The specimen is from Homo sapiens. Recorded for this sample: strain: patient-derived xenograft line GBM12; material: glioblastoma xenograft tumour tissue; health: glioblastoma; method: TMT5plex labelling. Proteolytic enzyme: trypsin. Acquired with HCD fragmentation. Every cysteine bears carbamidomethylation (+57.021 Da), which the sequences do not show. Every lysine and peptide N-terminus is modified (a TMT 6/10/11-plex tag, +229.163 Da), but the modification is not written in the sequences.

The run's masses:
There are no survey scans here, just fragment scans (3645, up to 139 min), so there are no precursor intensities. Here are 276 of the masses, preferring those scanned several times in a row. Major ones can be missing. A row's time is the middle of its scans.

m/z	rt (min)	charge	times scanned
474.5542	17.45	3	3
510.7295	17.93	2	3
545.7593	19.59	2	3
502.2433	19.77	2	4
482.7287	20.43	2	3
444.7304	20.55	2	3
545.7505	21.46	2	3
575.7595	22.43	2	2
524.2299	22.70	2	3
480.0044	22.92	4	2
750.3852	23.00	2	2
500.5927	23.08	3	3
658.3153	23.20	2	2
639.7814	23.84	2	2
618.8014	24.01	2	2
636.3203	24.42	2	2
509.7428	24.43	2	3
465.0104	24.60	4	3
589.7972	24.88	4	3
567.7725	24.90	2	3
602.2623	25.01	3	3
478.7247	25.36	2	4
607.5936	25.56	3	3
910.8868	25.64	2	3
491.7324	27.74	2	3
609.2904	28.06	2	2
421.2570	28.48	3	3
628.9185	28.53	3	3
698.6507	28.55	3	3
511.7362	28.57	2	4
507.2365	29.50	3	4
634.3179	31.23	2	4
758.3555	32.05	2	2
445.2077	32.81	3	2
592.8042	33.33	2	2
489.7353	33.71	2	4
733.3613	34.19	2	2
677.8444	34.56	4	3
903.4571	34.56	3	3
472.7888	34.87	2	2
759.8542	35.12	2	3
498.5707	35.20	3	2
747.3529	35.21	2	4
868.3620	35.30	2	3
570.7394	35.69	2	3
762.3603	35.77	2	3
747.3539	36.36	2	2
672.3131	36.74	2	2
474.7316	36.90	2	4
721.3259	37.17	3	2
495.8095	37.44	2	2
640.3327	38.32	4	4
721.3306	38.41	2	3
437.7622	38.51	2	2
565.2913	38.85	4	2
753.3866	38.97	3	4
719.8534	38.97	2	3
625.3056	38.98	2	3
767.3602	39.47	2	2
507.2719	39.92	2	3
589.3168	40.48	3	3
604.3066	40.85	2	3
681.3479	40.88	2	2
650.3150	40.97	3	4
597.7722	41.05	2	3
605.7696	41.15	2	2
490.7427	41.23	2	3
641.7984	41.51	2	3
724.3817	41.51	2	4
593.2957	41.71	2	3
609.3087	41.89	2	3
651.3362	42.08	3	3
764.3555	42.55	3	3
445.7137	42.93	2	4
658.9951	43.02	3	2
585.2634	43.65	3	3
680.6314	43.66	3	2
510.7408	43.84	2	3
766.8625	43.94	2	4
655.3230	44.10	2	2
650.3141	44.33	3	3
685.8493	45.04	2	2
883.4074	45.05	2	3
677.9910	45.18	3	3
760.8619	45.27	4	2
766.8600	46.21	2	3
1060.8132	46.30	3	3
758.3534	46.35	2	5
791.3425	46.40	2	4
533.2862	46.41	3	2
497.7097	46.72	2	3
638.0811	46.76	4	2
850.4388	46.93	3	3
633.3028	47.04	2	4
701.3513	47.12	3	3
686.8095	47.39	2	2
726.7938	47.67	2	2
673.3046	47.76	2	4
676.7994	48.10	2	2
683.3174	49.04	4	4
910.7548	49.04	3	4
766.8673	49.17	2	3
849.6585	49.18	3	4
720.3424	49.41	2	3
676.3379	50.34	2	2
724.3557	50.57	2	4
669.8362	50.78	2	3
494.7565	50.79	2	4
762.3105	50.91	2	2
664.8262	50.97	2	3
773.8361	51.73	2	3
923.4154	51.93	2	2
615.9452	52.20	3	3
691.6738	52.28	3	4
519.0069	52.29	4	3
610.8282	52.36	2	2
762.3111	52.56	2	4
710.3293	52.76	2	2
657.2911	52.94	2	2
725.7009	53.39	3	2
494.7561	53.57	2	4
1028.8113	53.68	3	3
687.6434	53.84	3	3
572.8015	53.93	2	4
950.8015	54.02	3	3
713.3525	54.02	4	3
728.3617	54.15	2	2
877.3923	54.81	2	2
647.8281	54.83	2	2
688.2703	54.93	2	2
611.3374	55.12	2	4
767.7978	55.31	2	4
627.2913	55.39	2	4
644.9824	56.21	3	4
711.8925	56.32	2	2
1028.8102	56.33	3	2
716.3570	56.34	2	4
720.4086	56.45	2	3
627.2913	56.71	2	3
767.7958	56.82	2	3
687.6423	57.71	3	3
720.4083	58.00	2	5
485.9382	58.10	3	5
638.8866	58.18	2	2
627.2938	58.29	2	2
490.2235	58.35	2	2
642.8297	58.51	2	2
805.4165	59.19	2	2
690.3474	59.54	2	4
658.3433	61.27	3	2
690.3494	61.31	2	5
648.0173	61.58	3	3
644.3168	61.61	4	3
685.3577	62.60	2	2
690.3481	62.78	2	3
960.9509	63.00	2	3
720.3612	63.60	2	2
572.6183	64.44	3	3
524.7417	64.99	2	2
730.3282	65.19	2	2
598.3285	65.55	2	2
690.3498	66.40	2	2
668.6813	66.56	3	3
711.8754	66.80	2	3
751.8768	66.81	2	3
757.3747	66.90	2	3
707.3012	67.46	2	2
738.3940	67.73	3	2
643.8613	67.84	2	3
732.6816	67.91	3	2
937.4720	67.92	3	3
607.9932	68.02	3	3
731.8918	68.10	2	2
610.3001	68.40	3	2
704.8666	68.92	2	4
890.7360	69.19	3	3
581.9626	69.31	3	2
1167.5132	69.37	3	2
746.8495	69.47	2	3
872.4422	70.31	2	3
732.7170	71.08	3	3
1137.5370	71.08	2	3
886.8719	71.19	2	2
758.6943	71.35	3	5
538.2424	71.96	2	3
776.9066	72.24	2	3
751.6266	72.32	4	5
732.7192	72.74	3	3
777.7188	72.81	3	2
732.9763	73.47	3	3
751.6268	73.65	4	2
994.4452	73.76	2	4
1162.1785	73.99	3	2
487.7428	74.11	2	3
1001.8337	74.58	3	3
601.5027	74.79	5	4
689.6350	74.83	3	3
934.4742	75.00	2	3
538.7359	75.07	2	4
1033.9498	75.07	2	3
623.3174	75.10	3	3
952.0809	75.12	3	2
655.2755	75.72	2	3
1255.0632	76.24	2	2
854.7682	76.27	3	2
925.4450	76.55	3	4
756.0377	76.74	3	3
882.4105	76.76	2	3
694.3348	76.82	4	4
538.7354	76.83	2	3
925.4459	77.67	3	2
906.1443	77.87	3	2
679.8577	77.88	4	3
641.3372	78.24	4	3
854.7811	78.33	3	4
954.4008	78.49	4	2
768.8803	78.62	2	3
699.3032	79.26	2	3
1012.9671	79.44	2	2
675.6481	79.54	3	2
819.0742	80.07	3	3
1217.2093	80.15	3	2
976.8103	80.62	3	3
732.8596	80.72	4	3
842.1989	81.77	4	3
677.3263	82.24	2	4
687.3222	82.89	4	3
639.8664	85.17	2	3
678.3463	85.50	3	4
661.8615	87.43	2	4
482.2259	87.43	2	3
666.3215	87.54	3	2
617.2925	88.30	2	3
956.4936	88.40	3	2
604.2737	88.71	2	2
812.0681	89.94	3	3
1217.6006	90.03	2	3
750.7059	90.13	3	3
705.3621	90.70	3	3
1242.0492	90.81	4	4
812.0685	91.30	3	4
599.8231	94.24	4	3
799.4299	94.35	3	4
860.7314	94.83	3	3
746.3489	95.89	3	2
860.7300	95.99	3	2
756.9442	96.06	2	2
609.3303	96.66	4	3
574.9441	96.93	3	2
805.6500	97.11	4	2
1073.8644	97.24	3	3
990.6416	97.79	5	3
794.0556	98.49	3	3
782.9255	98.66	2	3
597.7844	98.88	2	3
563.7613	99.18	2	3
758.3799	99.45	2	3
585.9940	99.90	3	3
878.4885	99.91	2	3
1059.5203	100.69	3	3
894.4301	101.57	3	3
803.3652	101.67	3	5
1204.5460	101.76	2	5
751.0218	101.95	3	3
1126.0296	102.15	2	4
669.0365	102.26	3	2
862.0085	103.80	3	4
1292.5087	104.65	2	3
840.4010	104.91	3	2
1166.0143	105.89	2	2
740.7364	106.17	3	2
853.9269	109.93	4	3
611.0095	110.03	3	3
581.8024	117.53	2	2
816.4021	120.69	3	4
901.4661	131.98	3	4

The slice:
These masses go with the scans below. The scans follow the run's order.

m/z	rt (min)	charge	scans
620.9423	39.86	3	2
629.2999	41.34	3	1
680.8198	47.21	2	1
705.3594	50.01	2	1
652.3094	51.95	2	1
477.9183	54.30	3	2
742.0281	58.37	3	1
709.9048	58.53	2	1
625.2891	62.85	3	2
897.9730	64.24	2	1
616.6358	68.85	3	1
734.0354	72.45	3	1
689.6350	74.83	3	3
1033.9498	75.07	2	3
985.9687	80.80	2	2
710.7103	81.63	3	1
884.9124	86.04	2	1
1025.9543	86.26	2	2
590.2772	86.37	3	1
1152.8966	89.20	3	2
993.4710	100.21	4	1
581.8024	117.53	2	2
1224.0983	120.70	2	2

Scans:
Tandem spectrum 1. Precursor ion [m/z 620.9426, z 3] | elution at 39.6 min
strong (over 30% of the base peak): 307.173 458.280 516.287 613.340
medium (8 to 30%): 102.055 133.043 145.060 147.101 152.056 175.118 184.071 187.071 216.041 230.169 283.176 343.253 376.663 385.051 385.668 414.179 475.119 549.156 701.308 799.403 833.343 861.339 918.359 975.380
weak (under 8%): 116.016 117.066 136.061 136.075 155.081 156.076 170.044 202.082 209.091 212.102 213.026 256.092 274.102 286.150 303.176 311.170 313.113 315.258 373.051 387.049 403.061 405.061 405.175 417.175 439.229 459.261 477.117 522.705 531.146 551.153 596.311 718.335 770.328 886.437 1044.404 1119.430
Assignment: LDY[+79.9663]CGGSGEPGGVQR
Estimated confidence: almost certain
Runners-up: none found
Fragment assignments: immonium E at 102.055; int GS-CO at 117.066; immonium C(cam) at 133.043; immonium Y at 136.075; int GS at 145.060; int PG at 155.081; y1 at 175.118; int GGS-H2O at 184.071; int GE at 187.071; int GGS at 202.082; int PGG at 212.102; immonium Y(ph) at 216.041; cleaved tag at 230.169; int SGE-H2O at 256.092; int SGE at 274.102; y2-NH3 at 286.150; y2 at 303.176; y6++ at 307.173; int PGGV at 311.170; a1 at 315.258; b1 at 343.253; int PGGVQ at 439.229; b2 at 458.280; y4 at 459.261; y5 at 516.287; y6-NH3 at 596.311; y6 at 613.340; b3 at 701.308; y8 at 799.403; a4 at 833.343; b4 at 861.339; y9 at 886.437; b5 at 918.359; b6 at 975.380; b7-H2O at 1044.404; b8 at 1119.430

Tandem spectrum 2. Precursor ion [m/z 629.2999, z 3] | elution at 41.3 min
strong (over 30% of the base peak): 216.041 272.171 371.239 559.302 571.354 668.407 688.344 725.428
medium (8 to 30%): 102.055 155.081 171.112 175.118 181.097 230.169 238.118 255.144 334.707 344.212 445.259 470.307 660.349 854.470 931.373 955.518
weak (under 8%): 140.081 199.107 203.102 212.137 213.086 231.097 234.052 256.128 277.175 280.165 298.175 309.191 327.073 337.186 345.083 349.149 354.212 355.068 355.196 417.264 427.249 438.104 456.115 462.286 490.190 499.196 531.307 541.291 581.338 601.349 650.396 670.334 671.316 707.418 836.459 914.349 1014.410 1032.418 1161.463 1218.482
Assignment: not identified

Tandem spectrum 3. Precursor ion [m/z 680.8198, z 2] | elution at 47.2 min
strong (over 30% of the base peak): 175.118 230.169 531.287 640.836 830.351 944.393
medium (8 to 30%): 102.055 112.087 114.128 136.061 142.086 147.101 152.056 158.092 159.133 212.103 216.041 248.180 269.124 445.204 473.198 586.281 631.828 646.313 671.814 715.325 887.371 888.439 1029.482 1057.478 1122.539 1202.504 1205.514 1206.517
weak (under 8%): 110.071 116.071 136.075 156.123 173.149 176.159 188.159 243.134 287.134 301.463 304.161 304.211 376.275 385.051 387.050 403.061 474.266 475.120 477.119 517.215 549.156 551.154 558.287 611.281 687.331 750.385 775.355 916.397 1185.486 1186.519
Assignment: Y[+79.9663]LEDGGLER
Estimated confidence: almost certain
Runners-up: none found
Fragment assignments: immonium E at 102.055; immonium R-NH3 at 112.087; immonium Y at 136.075; y1-NH3 at 158.092; y1 at 175.118; immonium Y(ph) at 216.041; cleaved tag at 230.169; int LE at 243.134; y2-NH3 at 287.134; y2 at 304.161; a1 at 445.204; b1 at 473.198; y4 at 474.266; y5 at 531.287; a2 at 558.287; b2 at 586.281; p-H3PO4++ at 631.828; y6 at 646.313; p-H2O++ at 671.814; a3 at 687.331; b3 at 715.325; y7 at 775.355; b4 at 830.351; b5 at 887.371; y8 at 888.439; a6 at 916.397; b6 at 944.393; a7 at 1029.482; b7 at 1057.478; b8 at 1186.519

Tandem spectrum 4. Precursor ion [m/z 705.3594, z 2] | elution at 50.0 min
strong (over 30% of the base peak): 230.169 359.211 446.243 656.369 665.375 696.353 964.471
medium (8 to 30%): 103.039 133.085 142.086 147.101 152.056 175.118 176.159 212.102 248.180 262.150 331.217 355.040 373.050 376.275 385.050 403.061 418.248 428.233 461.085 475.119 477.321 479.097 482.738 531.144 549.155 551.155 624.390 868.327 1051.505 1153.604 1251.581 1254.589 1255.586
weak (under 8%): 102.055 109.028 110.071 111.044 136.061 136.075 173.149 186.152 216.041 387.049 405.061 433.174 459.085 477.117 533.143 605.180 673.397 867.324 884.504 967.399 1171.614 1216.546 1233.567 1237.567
Assignment: ESPY[+79.9663]FTK
Estimated confidence: almost certain
Runners-up: none found
Fragment assignments: immonium E at 102.055; immonium Y at 136.075; immonium Y(ph) at 216.041; cleaved tag at 230.169; a1 at 331.217; b1 at 359.211; y1 at 376.275; a2 at 418.248; b2-H2O at 428.233; b2 at 446.243; y2 at 477.321; y5++ at 482.738; y3 at 624.390; p-H3PO4++ at 656.369; p-H2O++ at 696.353; y5 at 964.471; y6 at 1051.505

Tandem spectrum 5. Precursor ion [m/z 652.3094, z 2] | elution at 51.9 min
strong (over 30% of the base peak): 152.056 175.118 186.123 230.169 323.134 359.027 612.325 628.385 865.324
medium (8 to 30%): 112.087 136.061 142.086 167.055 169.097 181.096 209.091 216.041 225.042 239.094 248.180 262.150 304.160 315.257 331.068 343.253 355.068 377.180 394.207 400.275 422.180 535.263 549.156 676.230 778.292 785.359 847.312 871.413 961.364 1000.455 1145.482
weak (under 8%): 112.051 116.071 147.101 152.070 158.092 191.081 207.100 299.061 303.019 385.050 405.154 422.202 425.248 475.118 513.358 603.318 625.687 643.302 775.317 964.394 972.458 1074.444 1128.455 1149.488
Assignment: LGLDY[+79.9663]EER
Estimated confidence: almost certain
Runners-up: none found
Fragment assignments: immonium R-NH3 at 112.087; y1-NH3 at 158.092; y1 at 175.118; immonium Y(ph) at 216.041; cleaved tag at 230.169; y2 at 304.160; a1 at 315.257; b1 at 343.253; b2 at 400.275; b3 at 513.358; p-H3PO4++ at 603.318; b4 at 628.385; p-H2O++ at 643.302; y4 at 676.230; b5 at 871.413; y7 at 961.364; a6 at 972.458; b6 at 1000.455

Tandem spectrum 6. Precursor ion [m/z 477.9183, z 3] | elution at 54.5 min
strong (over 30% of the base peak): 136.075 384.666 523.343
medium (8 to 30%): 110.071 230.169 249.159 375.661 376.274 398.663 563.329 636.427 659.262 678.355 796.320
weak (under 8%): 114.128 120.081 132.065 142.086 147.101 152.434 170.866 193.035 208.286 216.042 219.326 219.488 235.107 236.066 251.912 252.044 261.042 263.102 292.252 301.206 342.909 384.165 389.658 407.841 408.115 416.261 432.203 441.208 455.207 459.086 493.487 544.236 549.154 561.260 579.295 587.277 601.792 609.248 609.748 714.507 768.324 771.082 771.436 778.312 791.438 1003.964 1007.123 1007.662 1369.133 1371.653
Assignment: AY[+79.9663]DHLFK
Estimated confidence: almost certain
Runners-up: none found
Fragment assignments: immonium H at 110.071; immonium F at 120.081; immonium Y at 136.075; immonium Y(ph) at 216.042; cleaved tag at 230.169; b1 at 301.206; y1 at 376.274; b4-H2O++ at 389.658; b4++ at 398.663; b5++ at 455.207; y2 at 523.343; b2 at 544.236; y3 at 636.427; b3 at 659.262; a4 at 768.324; b4-H2O at 778.312; b4 at 796.320

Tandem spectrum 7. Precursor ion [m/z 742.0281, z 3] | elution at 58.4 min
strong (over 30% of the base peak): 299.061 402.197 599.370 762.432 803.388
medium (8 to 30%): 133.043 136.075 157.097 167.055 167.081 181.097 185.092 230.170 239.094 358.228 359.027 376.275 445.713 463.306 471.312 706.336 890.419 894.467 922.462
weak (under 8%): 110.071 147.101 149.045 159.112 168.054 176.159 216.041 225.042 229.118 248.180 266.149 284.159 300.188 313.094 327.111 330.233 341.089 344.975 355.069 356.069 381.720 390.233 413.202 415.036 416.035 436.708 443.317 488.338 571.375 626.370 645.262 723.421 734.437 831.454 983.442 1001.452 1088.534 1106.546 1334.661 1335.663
Assignment: QLQYCPSVESPY[+79.9663]SK
Estimated confidence: almost certain
Runners-up: none found
Fragment assignments: immonium C(cam) at 133.043; immonium Y at 136.075; int PS-CO at 157.097; int PS-H2O at 167.081; int PS at 185.092; immonium Y(ph) at 216.041; int VE at 229.118; cleaved tag at 230.170; int PSV-H2O at 266.149; int PSV at 284.159; int PY[+79.9663]-CO at 313.094; a1 at 330.233; int PY[+79.9663] at 341.089; b1 at 358.228; y1 at 376.275; y4++ at 402.197; int PSVE at 413.202; y5-H2O++ at 436.708; a2 at 443.317; y5++ at 445.713; y2 at 463.306; b2 at 471.312; a3 at 571.375; b3 at 599.370; y3 at 706.336; a4 at 734.437; b4 at 762.432; y4 at 803.388; y5 at 890.419; a5 at 894.467; b5 at 922.462; y6-H2O at 1001.452; b7-H2O at 1088.534; b7 at 1106.546; b9 at 1334.661; b9 13C at 1335.663

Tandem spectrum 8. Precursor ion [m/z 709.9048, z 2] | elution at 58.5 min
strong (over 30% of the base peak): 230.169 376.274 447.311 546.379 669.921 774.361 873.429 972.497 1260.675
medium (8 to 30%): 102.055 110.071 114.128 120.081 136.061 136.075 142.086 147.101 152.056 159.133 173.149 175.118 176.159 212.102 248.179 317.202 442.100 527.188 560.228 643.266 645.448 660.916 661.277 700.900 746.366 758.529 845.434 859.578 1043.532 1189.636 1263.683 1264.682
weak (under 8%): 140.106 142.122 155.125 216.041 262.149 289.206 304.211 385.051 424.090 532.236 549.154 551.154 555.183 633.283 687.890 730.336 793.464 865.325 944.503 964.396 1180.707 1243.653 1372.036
Assignment: SY[+79.9663]TLVVAK
Estimated confidence: almost certain
Runners-up: none found
Fragment assignments: immonium Y at 136.075; immonium Y(ph) at 216.041; cleaved tag at 230.169; a1 at 289.206; b1 at 317.202; y1 at 376.274; y2 at 447.311; a2 at 532.236; y3 at 546.379; b2 at 560.228; a3 at 633.283; b3-H2O at 643.266; y4 at 645.448; p-H3PO4++ at 660.916; b3 at 661.277; p-H2O++ at 700.900; a4 at 746.366; y5 at 758.529; b4 at 774.361; a5 at 845.434; y6 at 859.578; b5 at 873.429; a6 at 944.503; b6 at 972.497; b7 at 1043.532

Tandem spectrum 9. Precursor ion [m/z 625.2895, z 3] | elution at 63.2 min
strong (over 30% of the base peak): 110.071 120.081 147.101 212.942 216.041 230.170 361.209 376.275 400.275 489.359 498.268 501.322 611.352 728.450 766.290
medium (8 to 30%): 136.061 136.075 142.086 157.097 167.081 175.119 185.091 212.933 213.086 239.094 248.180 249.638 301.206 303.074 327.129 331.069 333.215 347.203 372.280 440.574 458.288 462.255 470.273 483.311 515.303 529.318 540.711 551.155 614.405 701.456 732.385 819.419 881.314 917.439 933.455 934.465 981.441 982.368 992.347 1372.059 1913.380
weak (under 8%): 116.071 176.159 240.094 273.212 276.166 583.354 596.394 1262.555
Assignment: MHLPSPTDSNFY[+79.9663]R
Estimated confidence: almost certain
Runners-up: none found
Fragment assignments: immonium H at 110.071; immonium F at 120.081; immonium Y at 136.075; y1 at 175.119; immonium Y(ph) at 216.041; cleaved tag at 230.170; b2++ at 249.638; a1 at 333.215; b1 at 361.209; a2 at 470.273; b2 at 498.268; a3 at 583.354; b3 at 611.352; y5 at 766.290; y6 at 881.314; y7 at 982.368

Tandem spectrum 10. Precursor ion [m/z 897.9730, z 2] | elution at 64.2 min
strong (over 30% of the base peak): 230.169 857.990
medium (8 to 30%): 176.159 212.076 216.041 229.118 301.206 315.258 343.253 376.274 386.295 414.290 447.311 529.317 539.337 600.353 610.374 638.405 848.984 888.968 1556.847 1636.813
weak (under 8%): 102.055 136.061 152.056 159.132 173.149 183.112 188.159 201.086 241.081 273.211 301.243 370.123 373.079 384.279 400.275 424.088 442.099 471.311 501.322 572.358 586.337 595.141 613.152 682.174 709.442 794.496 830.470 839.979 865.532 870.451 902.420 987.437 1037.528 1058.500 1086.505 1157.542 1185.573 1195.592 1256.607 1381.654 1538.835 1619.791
Assignment: IGEGTY[+79.9663]GVVYKA
Estimated confidence: highly likely
Runners-up: none found
Fragment assignments: immonium E at 102.055; immonium Y(ph) at 216.041; cleaved tag at 230.169; a1 at 315.258; b1 at 343.253; b2 at 400.275; y2 at 447.311; a3 at 501.322; b3 at 529.317; b4 at 586.337; y3 at 610.374; y4 at 709.442; p-H3PO4++ at 848.984; y6 at 865.532; p-H2O++ at 888.968; b7 at 987.437; b8 at 1086.505; b9 at 1185.573

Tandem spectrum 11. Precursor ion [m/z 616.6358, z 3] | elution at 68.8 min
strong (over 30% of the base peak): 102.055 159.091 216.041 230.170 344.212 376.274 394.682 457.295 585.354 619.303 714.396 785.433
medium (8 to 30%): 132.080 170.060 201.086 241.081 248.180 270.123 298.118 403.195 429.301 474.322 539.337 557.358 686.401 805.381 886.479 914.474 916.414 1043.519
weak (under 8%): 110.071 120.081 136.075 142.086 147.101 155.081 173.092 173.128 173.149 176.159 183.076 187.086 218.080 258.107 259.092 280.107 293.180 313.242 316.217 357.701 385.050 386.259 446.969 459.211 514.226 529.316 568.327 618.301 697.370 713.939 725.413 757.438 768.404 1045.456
Assignment: NLQEAEEWY[+79.9663]K
Estimated confidence: almost certain
Runners-up: none found
Fragment assignments: immonium E at 102.055; immonium Y at 136.075; immonium W at 159.091; int EA-CO at 173.092; int EA-H2O at 183.076; int EA at 201.086; immonium Y(ph) at 216.041; cleaved tag at 230.170; int EE-H2O at 241.081; int QE at 258.107; int EE at 259.092; a1 at 316.217; b1 at 344.212; y1 at 376.274; y3-NH3++ at 394.682; y3++ at 403.195; a2 at 429.301; b2 at 457.295; a3 at 557.358; b3-NH3 at 568.327; b3 at 585.354; y2 at 619.303; a4 at 686.401; b4-NH3 at 697.370; b4 at 714.396; a5 at 757.438; b5-NH3 at 768.404; b5 at 785.433; y3 at 805.381; a6 at 886.479; b6 at 914.474; y4-H2O at 916.414; b7 at 1043.519; y5-H2O at 1045.456

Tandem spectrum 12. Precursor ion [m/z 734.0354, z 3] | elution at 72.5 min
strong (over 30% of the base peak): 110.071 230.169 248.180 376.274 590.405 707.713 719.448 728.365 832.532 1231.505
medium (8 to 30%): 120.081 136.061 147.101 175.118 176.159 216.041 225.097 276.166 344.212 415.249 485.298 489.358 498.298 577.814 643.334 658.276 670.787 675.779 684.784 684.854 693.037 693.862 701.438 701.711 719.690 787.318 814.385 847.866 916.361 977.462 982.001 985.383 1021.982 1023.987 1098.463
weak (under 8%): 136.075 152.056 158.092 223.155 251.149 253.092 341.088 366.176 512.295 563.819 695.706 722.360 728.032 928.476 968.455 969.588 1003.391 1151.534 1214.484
Assignment: NAY[+79.9663]EESLDHLETLK
Estimated confidence: almost certain
Runners-up: none found
Fragment assignments: immonium H at 110.071; immonium Y at 136.075; immonium Y(ph) at 216.041; int HL-CO at 223.155; int DH-CO at 225.097; cleaved tag at 230.169; int HL at 251.149; int DH at 253.092; b1 at 344.212; int LDH at 366.176; y1 at 376.274; b2 at 415.249; y6++ at 485.298; y2 at 489.358; y3 at 590.405; b3 at 658.276; b9-H2O++ at 675.779; b9++ at 684.784; y4-H2O at 701.438; y4 at 719.448; p-H2O+++ at 728.032; p-NH3+++ at 728.365; b4 at 787.318; y5 at 832.532; b12-NH3++ at 847.866; b5 at 916.361; y6 at 969.588; b6-H2O at 985.383; b6 at 1003.391; b7-H2O at 1098.463; b8-NH3 at 1214.484; b8 at 1231.505

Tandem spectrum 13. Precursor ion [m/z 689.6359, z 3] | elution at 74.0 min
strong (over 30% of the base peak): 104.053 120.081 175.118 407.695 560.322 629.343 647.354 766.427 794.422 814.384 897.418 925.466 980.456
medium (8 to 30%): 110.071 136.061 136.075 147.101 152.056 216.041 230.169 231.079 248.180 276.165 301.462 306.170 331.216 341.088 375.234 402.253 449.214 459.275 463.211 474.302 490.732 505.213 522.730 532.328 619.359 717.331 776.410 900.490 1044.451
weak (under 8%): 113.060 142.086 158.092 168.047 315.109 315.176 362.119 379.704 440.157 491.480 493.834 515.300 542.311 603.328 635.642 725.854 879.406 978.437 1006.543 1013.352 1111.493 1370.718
Assignment: TAGTSFMM[+15.9949]T[+79.9663]PY[+79.9663]VVTR
Estimated confidence: almost certain
Runners-up: none found
Fragment assignments: immonium M at 104.053; immonium F at 120.081; immonium Y at 136.075; y1-NH3 at 158.092; y1 at 175.118; immonium Y(ph) at 216.041; cleaved tag at 230.169; y2 at 276.165; b1 at 331.216; int PY[+79.9663] at 341.088; y3 at 375.234; b2 at 402.253; y6++ at 407.695; int PY[+79.9663]V at 440.157; y7-H3PO4++ at 449.214; b3 at 459.275; y4 at 474.302; y8-H3PO4++ at 522.730; a4 at 532.328; b4-H2O at 542.311; b4 at 560.322; a5 at 619.359; b5-H2O at 629.343; b5 at 647.354; y5 at 717.331; a6 at 766.427; b6-H2O at 776.410; b6 at 794.422; y6 at 814.384; y7-H3PO4 at 897.418; b7 at 925.466; y8-H3PO4 at 1044.451

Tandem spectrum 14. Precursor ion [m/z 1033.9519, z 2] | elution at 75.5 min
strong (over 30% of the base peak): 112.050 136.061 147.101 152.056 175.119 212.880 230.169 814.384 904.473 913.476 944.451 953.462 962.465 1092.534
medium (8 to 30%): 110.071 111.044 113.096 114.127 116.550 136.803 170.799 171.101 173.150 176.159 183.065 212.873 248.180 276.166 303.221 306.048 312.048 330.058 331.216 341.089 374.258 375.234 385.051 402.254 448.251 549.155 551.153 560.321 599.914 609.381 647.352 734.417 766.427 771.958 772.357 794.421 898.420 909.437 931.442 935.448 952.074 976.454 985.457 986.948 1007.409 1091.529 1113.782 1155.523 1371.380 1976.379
Same neutral mass as scan 13, in a different charge state, but 2 min later. A modification may sit on another residue here, which would move the fragments between the two sites. Shared peaks include that scan's b2, b4, b5, b6, y1, y2, y3 and y6.
Assignment: TAGTSFM[+15.9949]MT[+79.9663]PY[+79.9663]VVTR
Estimated confidence: about even
Runners-up: TAGTSFMM[+15.9949]T[+79.9663]PY[+79.9663]VVTR (less likely)
The site of the modification is ambiguous.
Fragment assignments for the leading candidate: y1 at 175.119; cleaved tag at 230.169; y2 at 276.166; a1 at 303.221; b1 at 331.216; a2 at 374.258; y3 at 375.234; b2 at 402.254; b4 at 560.321; b5 at 647.352; a6 at 766.427; b6 at 794.421; y6 at 814.384; b9-H3PO4 at 1155.523

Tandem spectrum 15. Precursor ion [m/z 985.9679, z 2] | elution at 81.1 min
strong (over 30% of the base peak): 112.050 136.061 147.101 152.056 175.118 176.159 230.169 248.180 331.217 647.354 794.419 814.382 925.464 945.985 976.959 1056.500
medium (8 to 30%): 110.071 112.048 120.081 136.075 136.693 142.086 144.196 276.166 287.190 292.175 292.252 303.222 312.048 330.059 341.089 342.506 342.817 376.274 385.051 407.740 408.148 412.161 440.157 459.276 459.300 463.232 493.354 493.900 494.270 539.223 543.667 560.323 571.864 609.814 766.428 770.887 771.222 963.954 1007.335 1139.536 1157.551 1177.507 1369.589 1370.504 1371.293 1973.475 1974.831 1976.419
Relative to scan 13, this peptide measures about 95.96 Da lighter. The peaks in common include that scan's b3, b4, b5, b6, b7, y1, y2 and y6.
Assignment: TAGTSFMMTPY[+79.9663]VVTR
Estimated confidence: almost certain
Runners-up: none found
Fragment assignments: immonium F at 120.081; immonium Y at 136.075; y1 at 175.118; cleaved tag at 230.169; y2 at 276.166; a1 at 303.222; b1 at 331.217; int PY[+79.9663]V at 440.157; b3 at 459.276; int PY[+79.9663]VV at 539.223; b4 at 560.323; b5 at 647.354; a6 at 766.428; b6 at 794.419; y6 at 814.382; b7 at 925.464; p-H2O++ at 976.959; b8 at 1056.500; b9-H2O at 1139.536; b9 at 1157.551; y9 at 1177.507

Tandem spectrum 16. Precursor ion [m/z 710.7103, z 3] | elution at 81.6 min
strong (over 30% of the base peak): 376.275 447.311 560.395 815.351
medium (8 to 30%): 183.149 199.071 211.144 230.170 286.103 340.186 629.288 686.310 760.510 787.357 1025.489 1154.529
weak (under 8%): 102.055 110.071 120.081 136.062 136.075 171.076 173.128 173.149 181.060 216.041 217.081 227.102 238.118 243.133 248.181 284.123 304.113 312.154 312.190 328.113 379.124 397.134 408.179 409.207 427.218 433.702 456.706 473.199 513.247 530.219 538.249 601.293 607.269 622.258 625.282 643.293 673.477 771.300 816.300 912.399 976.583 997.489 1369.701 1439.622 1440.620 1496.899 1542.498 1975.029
Assignment: Y[+79.9663]GVGEPLESAPVLMK as its M+2 isotope
Estimated confidence: almost certain
Runners-up: none found
Fragment assignments: immonium E at 102.055; immonium Y at 136.075; immonium Y(ph) at 216.041; cleaved tag at 230.170; int GEP at 284.123; int EPL at 340.186; y1 at 376.275; int PLES at 427.218; b1 at 473.199; b2 at 530.219; a3 at 601.293; b3 at 629.288; b4 at 686.310; a5 at 787.357; b5 at 815.351; b6 at 912.399; a7 at 997.489; b7 at 1025.489; b8 at 1154.529

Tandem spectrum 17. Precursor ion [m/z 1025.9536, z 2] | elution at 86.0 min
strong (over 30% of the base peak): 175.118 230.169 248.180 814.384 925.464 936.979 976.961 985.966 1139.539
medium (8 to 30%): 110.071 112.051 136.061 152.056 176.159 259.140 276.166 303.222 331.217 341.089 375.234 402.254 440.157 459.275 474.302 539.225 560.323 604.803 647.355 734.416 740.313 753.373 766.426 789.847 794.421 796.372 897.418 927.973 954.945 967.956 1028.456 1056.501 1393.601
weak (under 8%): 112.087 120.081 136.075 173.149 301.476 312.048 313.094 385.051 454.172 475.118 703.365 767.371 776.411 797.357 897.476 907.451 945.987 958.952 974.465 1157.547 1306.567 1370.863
Against scan 15, this peptide measures about 79.97 Da heavier. Shared peaks include that scan's b4, b5, b6, b7, b8, y1, y2 and y6.
Assignment: TAGTSFMMT[+79.9663]PY[+79.9663]VVTR
Estimated confidence: almost certain
Runners-up: none found
Fragment assignments: immonium R-NH3 at 112.087; immonium F at 120.081; immonium Y at 136.075; y1 at 175.118; cleaved tag at 230.169; y2-NH3 at 259.140; y2 at 276.166; a1 at 303.222; int PY[+79.9663]-CO at 313.094; b1 at 331.217; int PY[+79.9663] at 341.089; y3 at 375.234; b2 at 402.254; int PY[+79.9663]V at 440.157; b3 at 459.275; y4 at 474.302; int PY[+79.9663]VV at 539.225; b4 at 560.323; b5 at 647.355; a6 at 766.426; b6-H2O at 776.411; b6 at 794.421; y6-H2O at 796.372; y6-NH3 at 797.357; y6 at 814.384; y7-H3PO4 at 897.418; b7-H2O at 907.451; b7 at 925.464; p-H3PO4++ at 976.961; y8-H3PO4 at 1028.456; b8 at 1056.501; b9-H3PO4 at 1139.539; y10-H3PO4 at 1306.567; y11-H3PO4 at 1393.601

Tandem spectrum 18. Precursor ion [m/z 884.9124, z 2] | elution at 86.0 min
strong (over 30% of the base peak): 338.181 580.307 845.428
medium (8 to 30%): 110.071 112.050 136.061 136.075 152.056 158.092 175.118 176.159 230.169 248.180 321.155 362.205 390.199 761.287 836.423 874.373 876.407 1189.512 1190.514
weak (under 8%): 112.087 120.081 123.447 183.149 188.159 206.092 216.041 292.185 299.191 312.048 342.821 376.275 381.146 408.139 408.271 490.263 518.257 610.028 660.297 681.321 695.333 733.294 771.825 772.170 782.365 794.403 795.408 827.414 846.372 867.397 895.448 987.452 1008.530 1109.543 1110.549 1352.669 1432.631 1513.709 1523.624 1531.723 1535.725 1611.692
Assignment: CQY[+79.9663]ILSDLEYR
Estimated confidence: almost certain
Runners-up: none found
Fragment assignments: immonium R-NH3 at 112.087; immonium Y at 136.075; y1-NH3 at 158.092; y1 at 175.118; immonium Y(ph) at 216.041; cleaved tag at 230.169; y2-NH3 at 321.155; y2 at 338.181; a1 at 362.205; b1 at 390.199; a2 at 490.263; b2 at 518.257; y4 at 580.307; y5 at 695.333; a3 at 733.294; b3 at 761.287; y6 at 782.365; a4 at 846.372; b4 at 874.373; y7 at 895.448; b5 at 987.452; y8 at 1008.530; b7 at 1189.512

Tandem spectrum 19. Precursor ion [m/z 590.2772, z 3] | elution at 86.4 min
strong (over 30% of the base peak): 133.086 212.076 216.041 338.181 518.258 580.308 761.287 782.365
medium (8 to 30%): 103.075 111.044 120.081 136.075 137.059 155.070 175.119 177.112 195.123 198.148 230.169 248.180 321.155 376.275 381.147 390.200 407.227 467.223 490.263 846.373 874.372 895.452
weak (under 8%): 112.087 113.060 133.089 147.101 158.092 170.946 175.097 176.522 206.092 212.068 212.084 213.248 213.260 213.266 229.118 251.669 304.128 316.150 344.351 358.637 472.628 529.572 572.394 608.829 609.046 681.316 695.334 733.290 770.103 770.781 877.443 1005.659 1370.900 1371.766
Same neutral mass as scan 18, in a different charge state and at about the same time. The peaks in common include that scan's b3, b4, y1, y2, y4, y5, y6 and y7.
Assignment: CQY[+79.9663]ILSDLEYR
Estimated confidence: almost certain
Runners-up: none found
Fragment assignments: immonium R-NH3 at 112.087; immonium Y at 136.075; y1-NH3 at 158.092; y1 at 175.119; immonium Y(ph) at 216.041; int DL at 229.118; cleaved tag at 230.169; int LSD at 316.150; y2-NH3 at 321.155; y2 at 338.181; b1 at 390.200; y3 at 467.223; a2 at 490.263; b2 at 518.258; y4 at 580.308; y5 at 695.334; a3 at 733.290; b3 at 761.287; y6 at 782.365; a4 at 846.373; b4 at 874.372; y7-H2O at 877.443; y7 at 895.452

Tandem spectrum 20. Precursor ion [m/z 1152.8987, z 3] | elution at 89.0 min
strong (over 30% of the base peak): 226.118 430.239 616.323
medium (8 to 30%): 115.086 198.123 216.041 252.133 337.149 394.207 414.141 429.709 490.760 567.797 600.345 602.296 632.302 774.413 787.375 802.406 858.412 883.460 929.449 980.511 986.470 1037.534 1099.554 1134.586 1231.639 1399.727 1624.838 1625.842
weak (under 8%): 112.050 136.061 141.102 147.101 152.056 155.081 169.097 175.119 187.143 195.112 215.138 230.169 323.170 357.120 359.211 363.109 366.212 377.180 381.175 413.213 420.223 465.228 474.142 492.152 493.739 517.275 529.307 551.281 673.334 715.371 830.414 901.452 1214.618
Assignment: EQDANAAGLY[+79.9663]FTLEPQPAPPGPPADAVPTGR
Estimated confidence: more likely than not
Runners-up: EQDANAAGLYFT[+79.9663]LEPQPAPPGPPADAVPTGR (less likely)
The site of the modification is ambiguous.
Fragment assignments for the leading candidate: int PA-CO at 141.102; int PG at 155.081; int PA at 169.097; y1 at 175.119; int TL-CO at 187.143; int PP at 195.112; int PQ-CO at 198.123; int TL at 215.138; immonium Y(ph) at 216.041; int PQ at 226.118; cleaved tag at 230.169; int PPG at 252.133; int PQP at 323.170; int LY[+79.9663] at 357.120; b1 at 359.211; int PPAD at 381.175; int PQPA at 394.207; y4-NH3 at 413.213; int GLY[+79.9663] at 414.141; int PAPPG at 420.223; y4 at 430.239; int Y[+79.9663]FT-H2O at 474.142; y10++ at 490.760; int Y[+79.9663]FT at 492.152; int PAPPGP at 517.275; y5 at 529.307; int PPADAV at 551.281; y12++ at 567.797; y6 at 600.345; b3 at 602.296; y13++ at 616.323; b4 at 673.334; y7 at 715.371; b5 at 787.375; a6 at 830.414; b6 at 858.412; y9 at 883.460; a7 at 901.452; b7 at 929.449; y10 at 980.511; b8 at 986.470; y11 at 1037.534; b9 at 1099.554; y12 at 1134.586; y13-NH3 at 1214.618; y13 at 1231.639; y15 at 1399.727; y17 at 1624.838; y17 13C at 1625.842

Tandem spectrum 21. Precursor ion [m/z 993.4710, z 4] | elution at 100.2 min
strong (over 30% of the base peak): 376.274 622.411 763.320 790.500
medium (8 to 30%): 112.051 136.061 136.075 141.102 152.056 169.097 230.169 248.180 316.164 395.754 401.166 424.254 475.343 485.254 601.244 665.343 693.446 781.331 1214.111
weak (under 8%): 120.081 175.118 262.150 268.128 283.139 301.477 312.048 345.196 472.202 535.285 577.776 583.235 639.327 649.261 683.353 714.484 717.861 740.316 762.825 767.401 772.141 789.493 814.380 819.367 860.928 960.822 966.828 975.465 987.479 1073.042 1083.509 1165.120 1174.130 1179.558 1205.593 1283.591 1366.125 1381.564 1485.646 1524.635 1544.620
Assignment: DAS[+79.9663]PTPSTDAEYPANGSGADRIY[+79.9663]DLNIPAFVK
Estimated confidence: more likely than not
Runners-up: DAS[+79.9663]PTPSTDAEYPANGS[+79.9663]GADRIYDLNIPAFVK (less likely)
The site of the modification is ambiguous.
Fragment assignments for the leading candidate: immonium F at 120.081; immonium Y at 136.075; int PA-CO at 141.102; int PA at 169.097; cleaved tag at 230.169; int PAN at 283.139; int PAF at 316.164; b1 at 345.196; y1 at 376.274; y5++ at 395.754; int PSTD at 401.166; int PSTDA at 472.202; y2 at 475.343; b3-H3PO4 at 485.254; b3 at 583.235; int PSTDAE at 601.244; y3 at 622.411; b5-H3PO4 at 683.353; y4 at 693.446; b5-H2O at 763.320; b5 at 781.331; y5 at 790.500; y17++ at 1073.042; b9-H3PO4 at 1083.509; y20-NH3++ at 1205.593; y20++ at 1214.111; b11-H3PO4 at 1283.591; b11 at 1381.564; b26-H3PO4++ at 1485.646; b12 at 1544.620

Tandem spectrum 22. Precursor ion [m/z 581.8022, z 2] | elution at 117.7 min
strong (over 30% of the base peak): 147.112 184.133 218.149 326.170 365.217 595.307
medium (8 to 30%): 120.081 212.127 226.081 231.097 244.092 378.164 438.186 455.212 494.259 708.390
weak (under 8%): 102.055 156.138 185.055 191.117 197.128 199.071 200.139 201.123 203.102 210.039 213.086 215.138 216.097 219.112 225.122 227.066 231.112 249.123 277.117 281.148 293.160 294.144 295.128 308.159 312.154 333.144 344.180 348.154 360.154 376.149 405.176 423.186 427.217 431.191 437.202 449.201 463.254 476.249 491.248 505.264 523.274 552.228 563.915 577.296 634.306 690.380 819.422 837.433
Assignment: unidentified

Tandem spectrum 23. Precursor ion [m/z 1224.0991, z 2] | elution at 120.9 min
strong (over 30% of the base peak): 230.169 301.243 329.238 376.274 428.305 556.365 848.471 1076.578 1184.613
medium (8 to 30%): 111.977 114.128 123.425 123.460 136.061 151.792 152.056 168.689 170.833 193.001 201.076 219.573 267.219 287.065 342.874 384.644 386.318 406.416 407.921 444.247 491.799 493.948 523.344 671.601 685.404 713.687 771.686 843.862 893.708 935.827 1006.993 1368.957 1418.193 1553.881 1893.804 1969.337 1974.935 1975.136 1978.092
Assignment: VVQEYIDAFSDY[+79.9663]ANFK
Estimated confidence: highly likely
Runners-up: VVQEYIDAFS[+79.9663]DYANFK (less likely)
The site of the modification is ambiguous.
Fragment assignments for the leading candidate: cleaved tag at 230.169; a1 at 301.243; b1 at 329.238; y1 at 376.274; b2 at 428.305; y2 at 523.344; b3 at 556.365; b4 at 685.404; b5 at 848.471; b7 at 1076.578

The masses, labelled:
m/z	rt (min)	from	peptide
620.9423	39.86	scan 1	LDY[+79.9663]CGGSGEPGGVQR
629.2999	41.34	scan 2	unknown
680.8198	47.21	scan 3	Y[+79.9663]LEDGGLER
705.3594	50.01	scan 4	ESPY[+79.9663]FTK
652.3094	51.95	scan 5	LGLDY[+79.9663]EER
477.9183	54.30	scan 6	AY[+79.9663]DHLFK
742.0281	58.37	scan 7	QLQYCPSVESPY[+79.9663]SK
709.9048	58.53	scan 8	SY[+79.9663]TLVVAK
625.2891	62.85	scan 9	MHLPSPTDSNFY[+79.9663]R
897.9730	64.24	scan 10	IGEGTY[+79.9663]GVVYKA
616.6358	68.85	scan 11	NLQEAEEWY[+79.9663]K
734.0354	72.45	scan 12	NAY[+79.9663]EESLDHLETLK
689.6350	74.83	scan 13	TAGTSFMM[+15.9949]T[+79.9663]PY[+79.9663]VVTR
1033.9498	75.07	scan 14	TAGTSFM[+15.9949]MT[+79.9663]PY[+79.9663]VVTR (site uncertain)
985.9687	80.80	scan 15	TAGTSFMMTPY[+79.9663]VVTR
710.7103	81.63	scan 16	Y[+79.9663]GVGEPLESAPVLMK as its M+2 isotope
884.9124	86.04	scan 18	CQY[+79.9663]ILSDLEYR
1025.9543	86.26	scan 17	TAGTSFMMT[+79.9663]PY[+79.9663]VVTR
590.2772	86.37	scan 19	CQY[+79.9663]ILSDLEYR
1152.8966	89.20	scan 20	EQDANAAGLY[+79.9663]FTLEPQPAPPGPPADAVPTGR (site uncertain)
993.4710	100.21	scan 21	DAS[+79.9663]PTPSTDAEYPANGSGADRIY[+79.9663]DLNIPAFVK (site uncertain)
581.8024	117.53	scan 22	unknown
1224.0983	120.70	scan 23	VVQEYIDAFSDY[+79.9663]ANFK (site uncertain)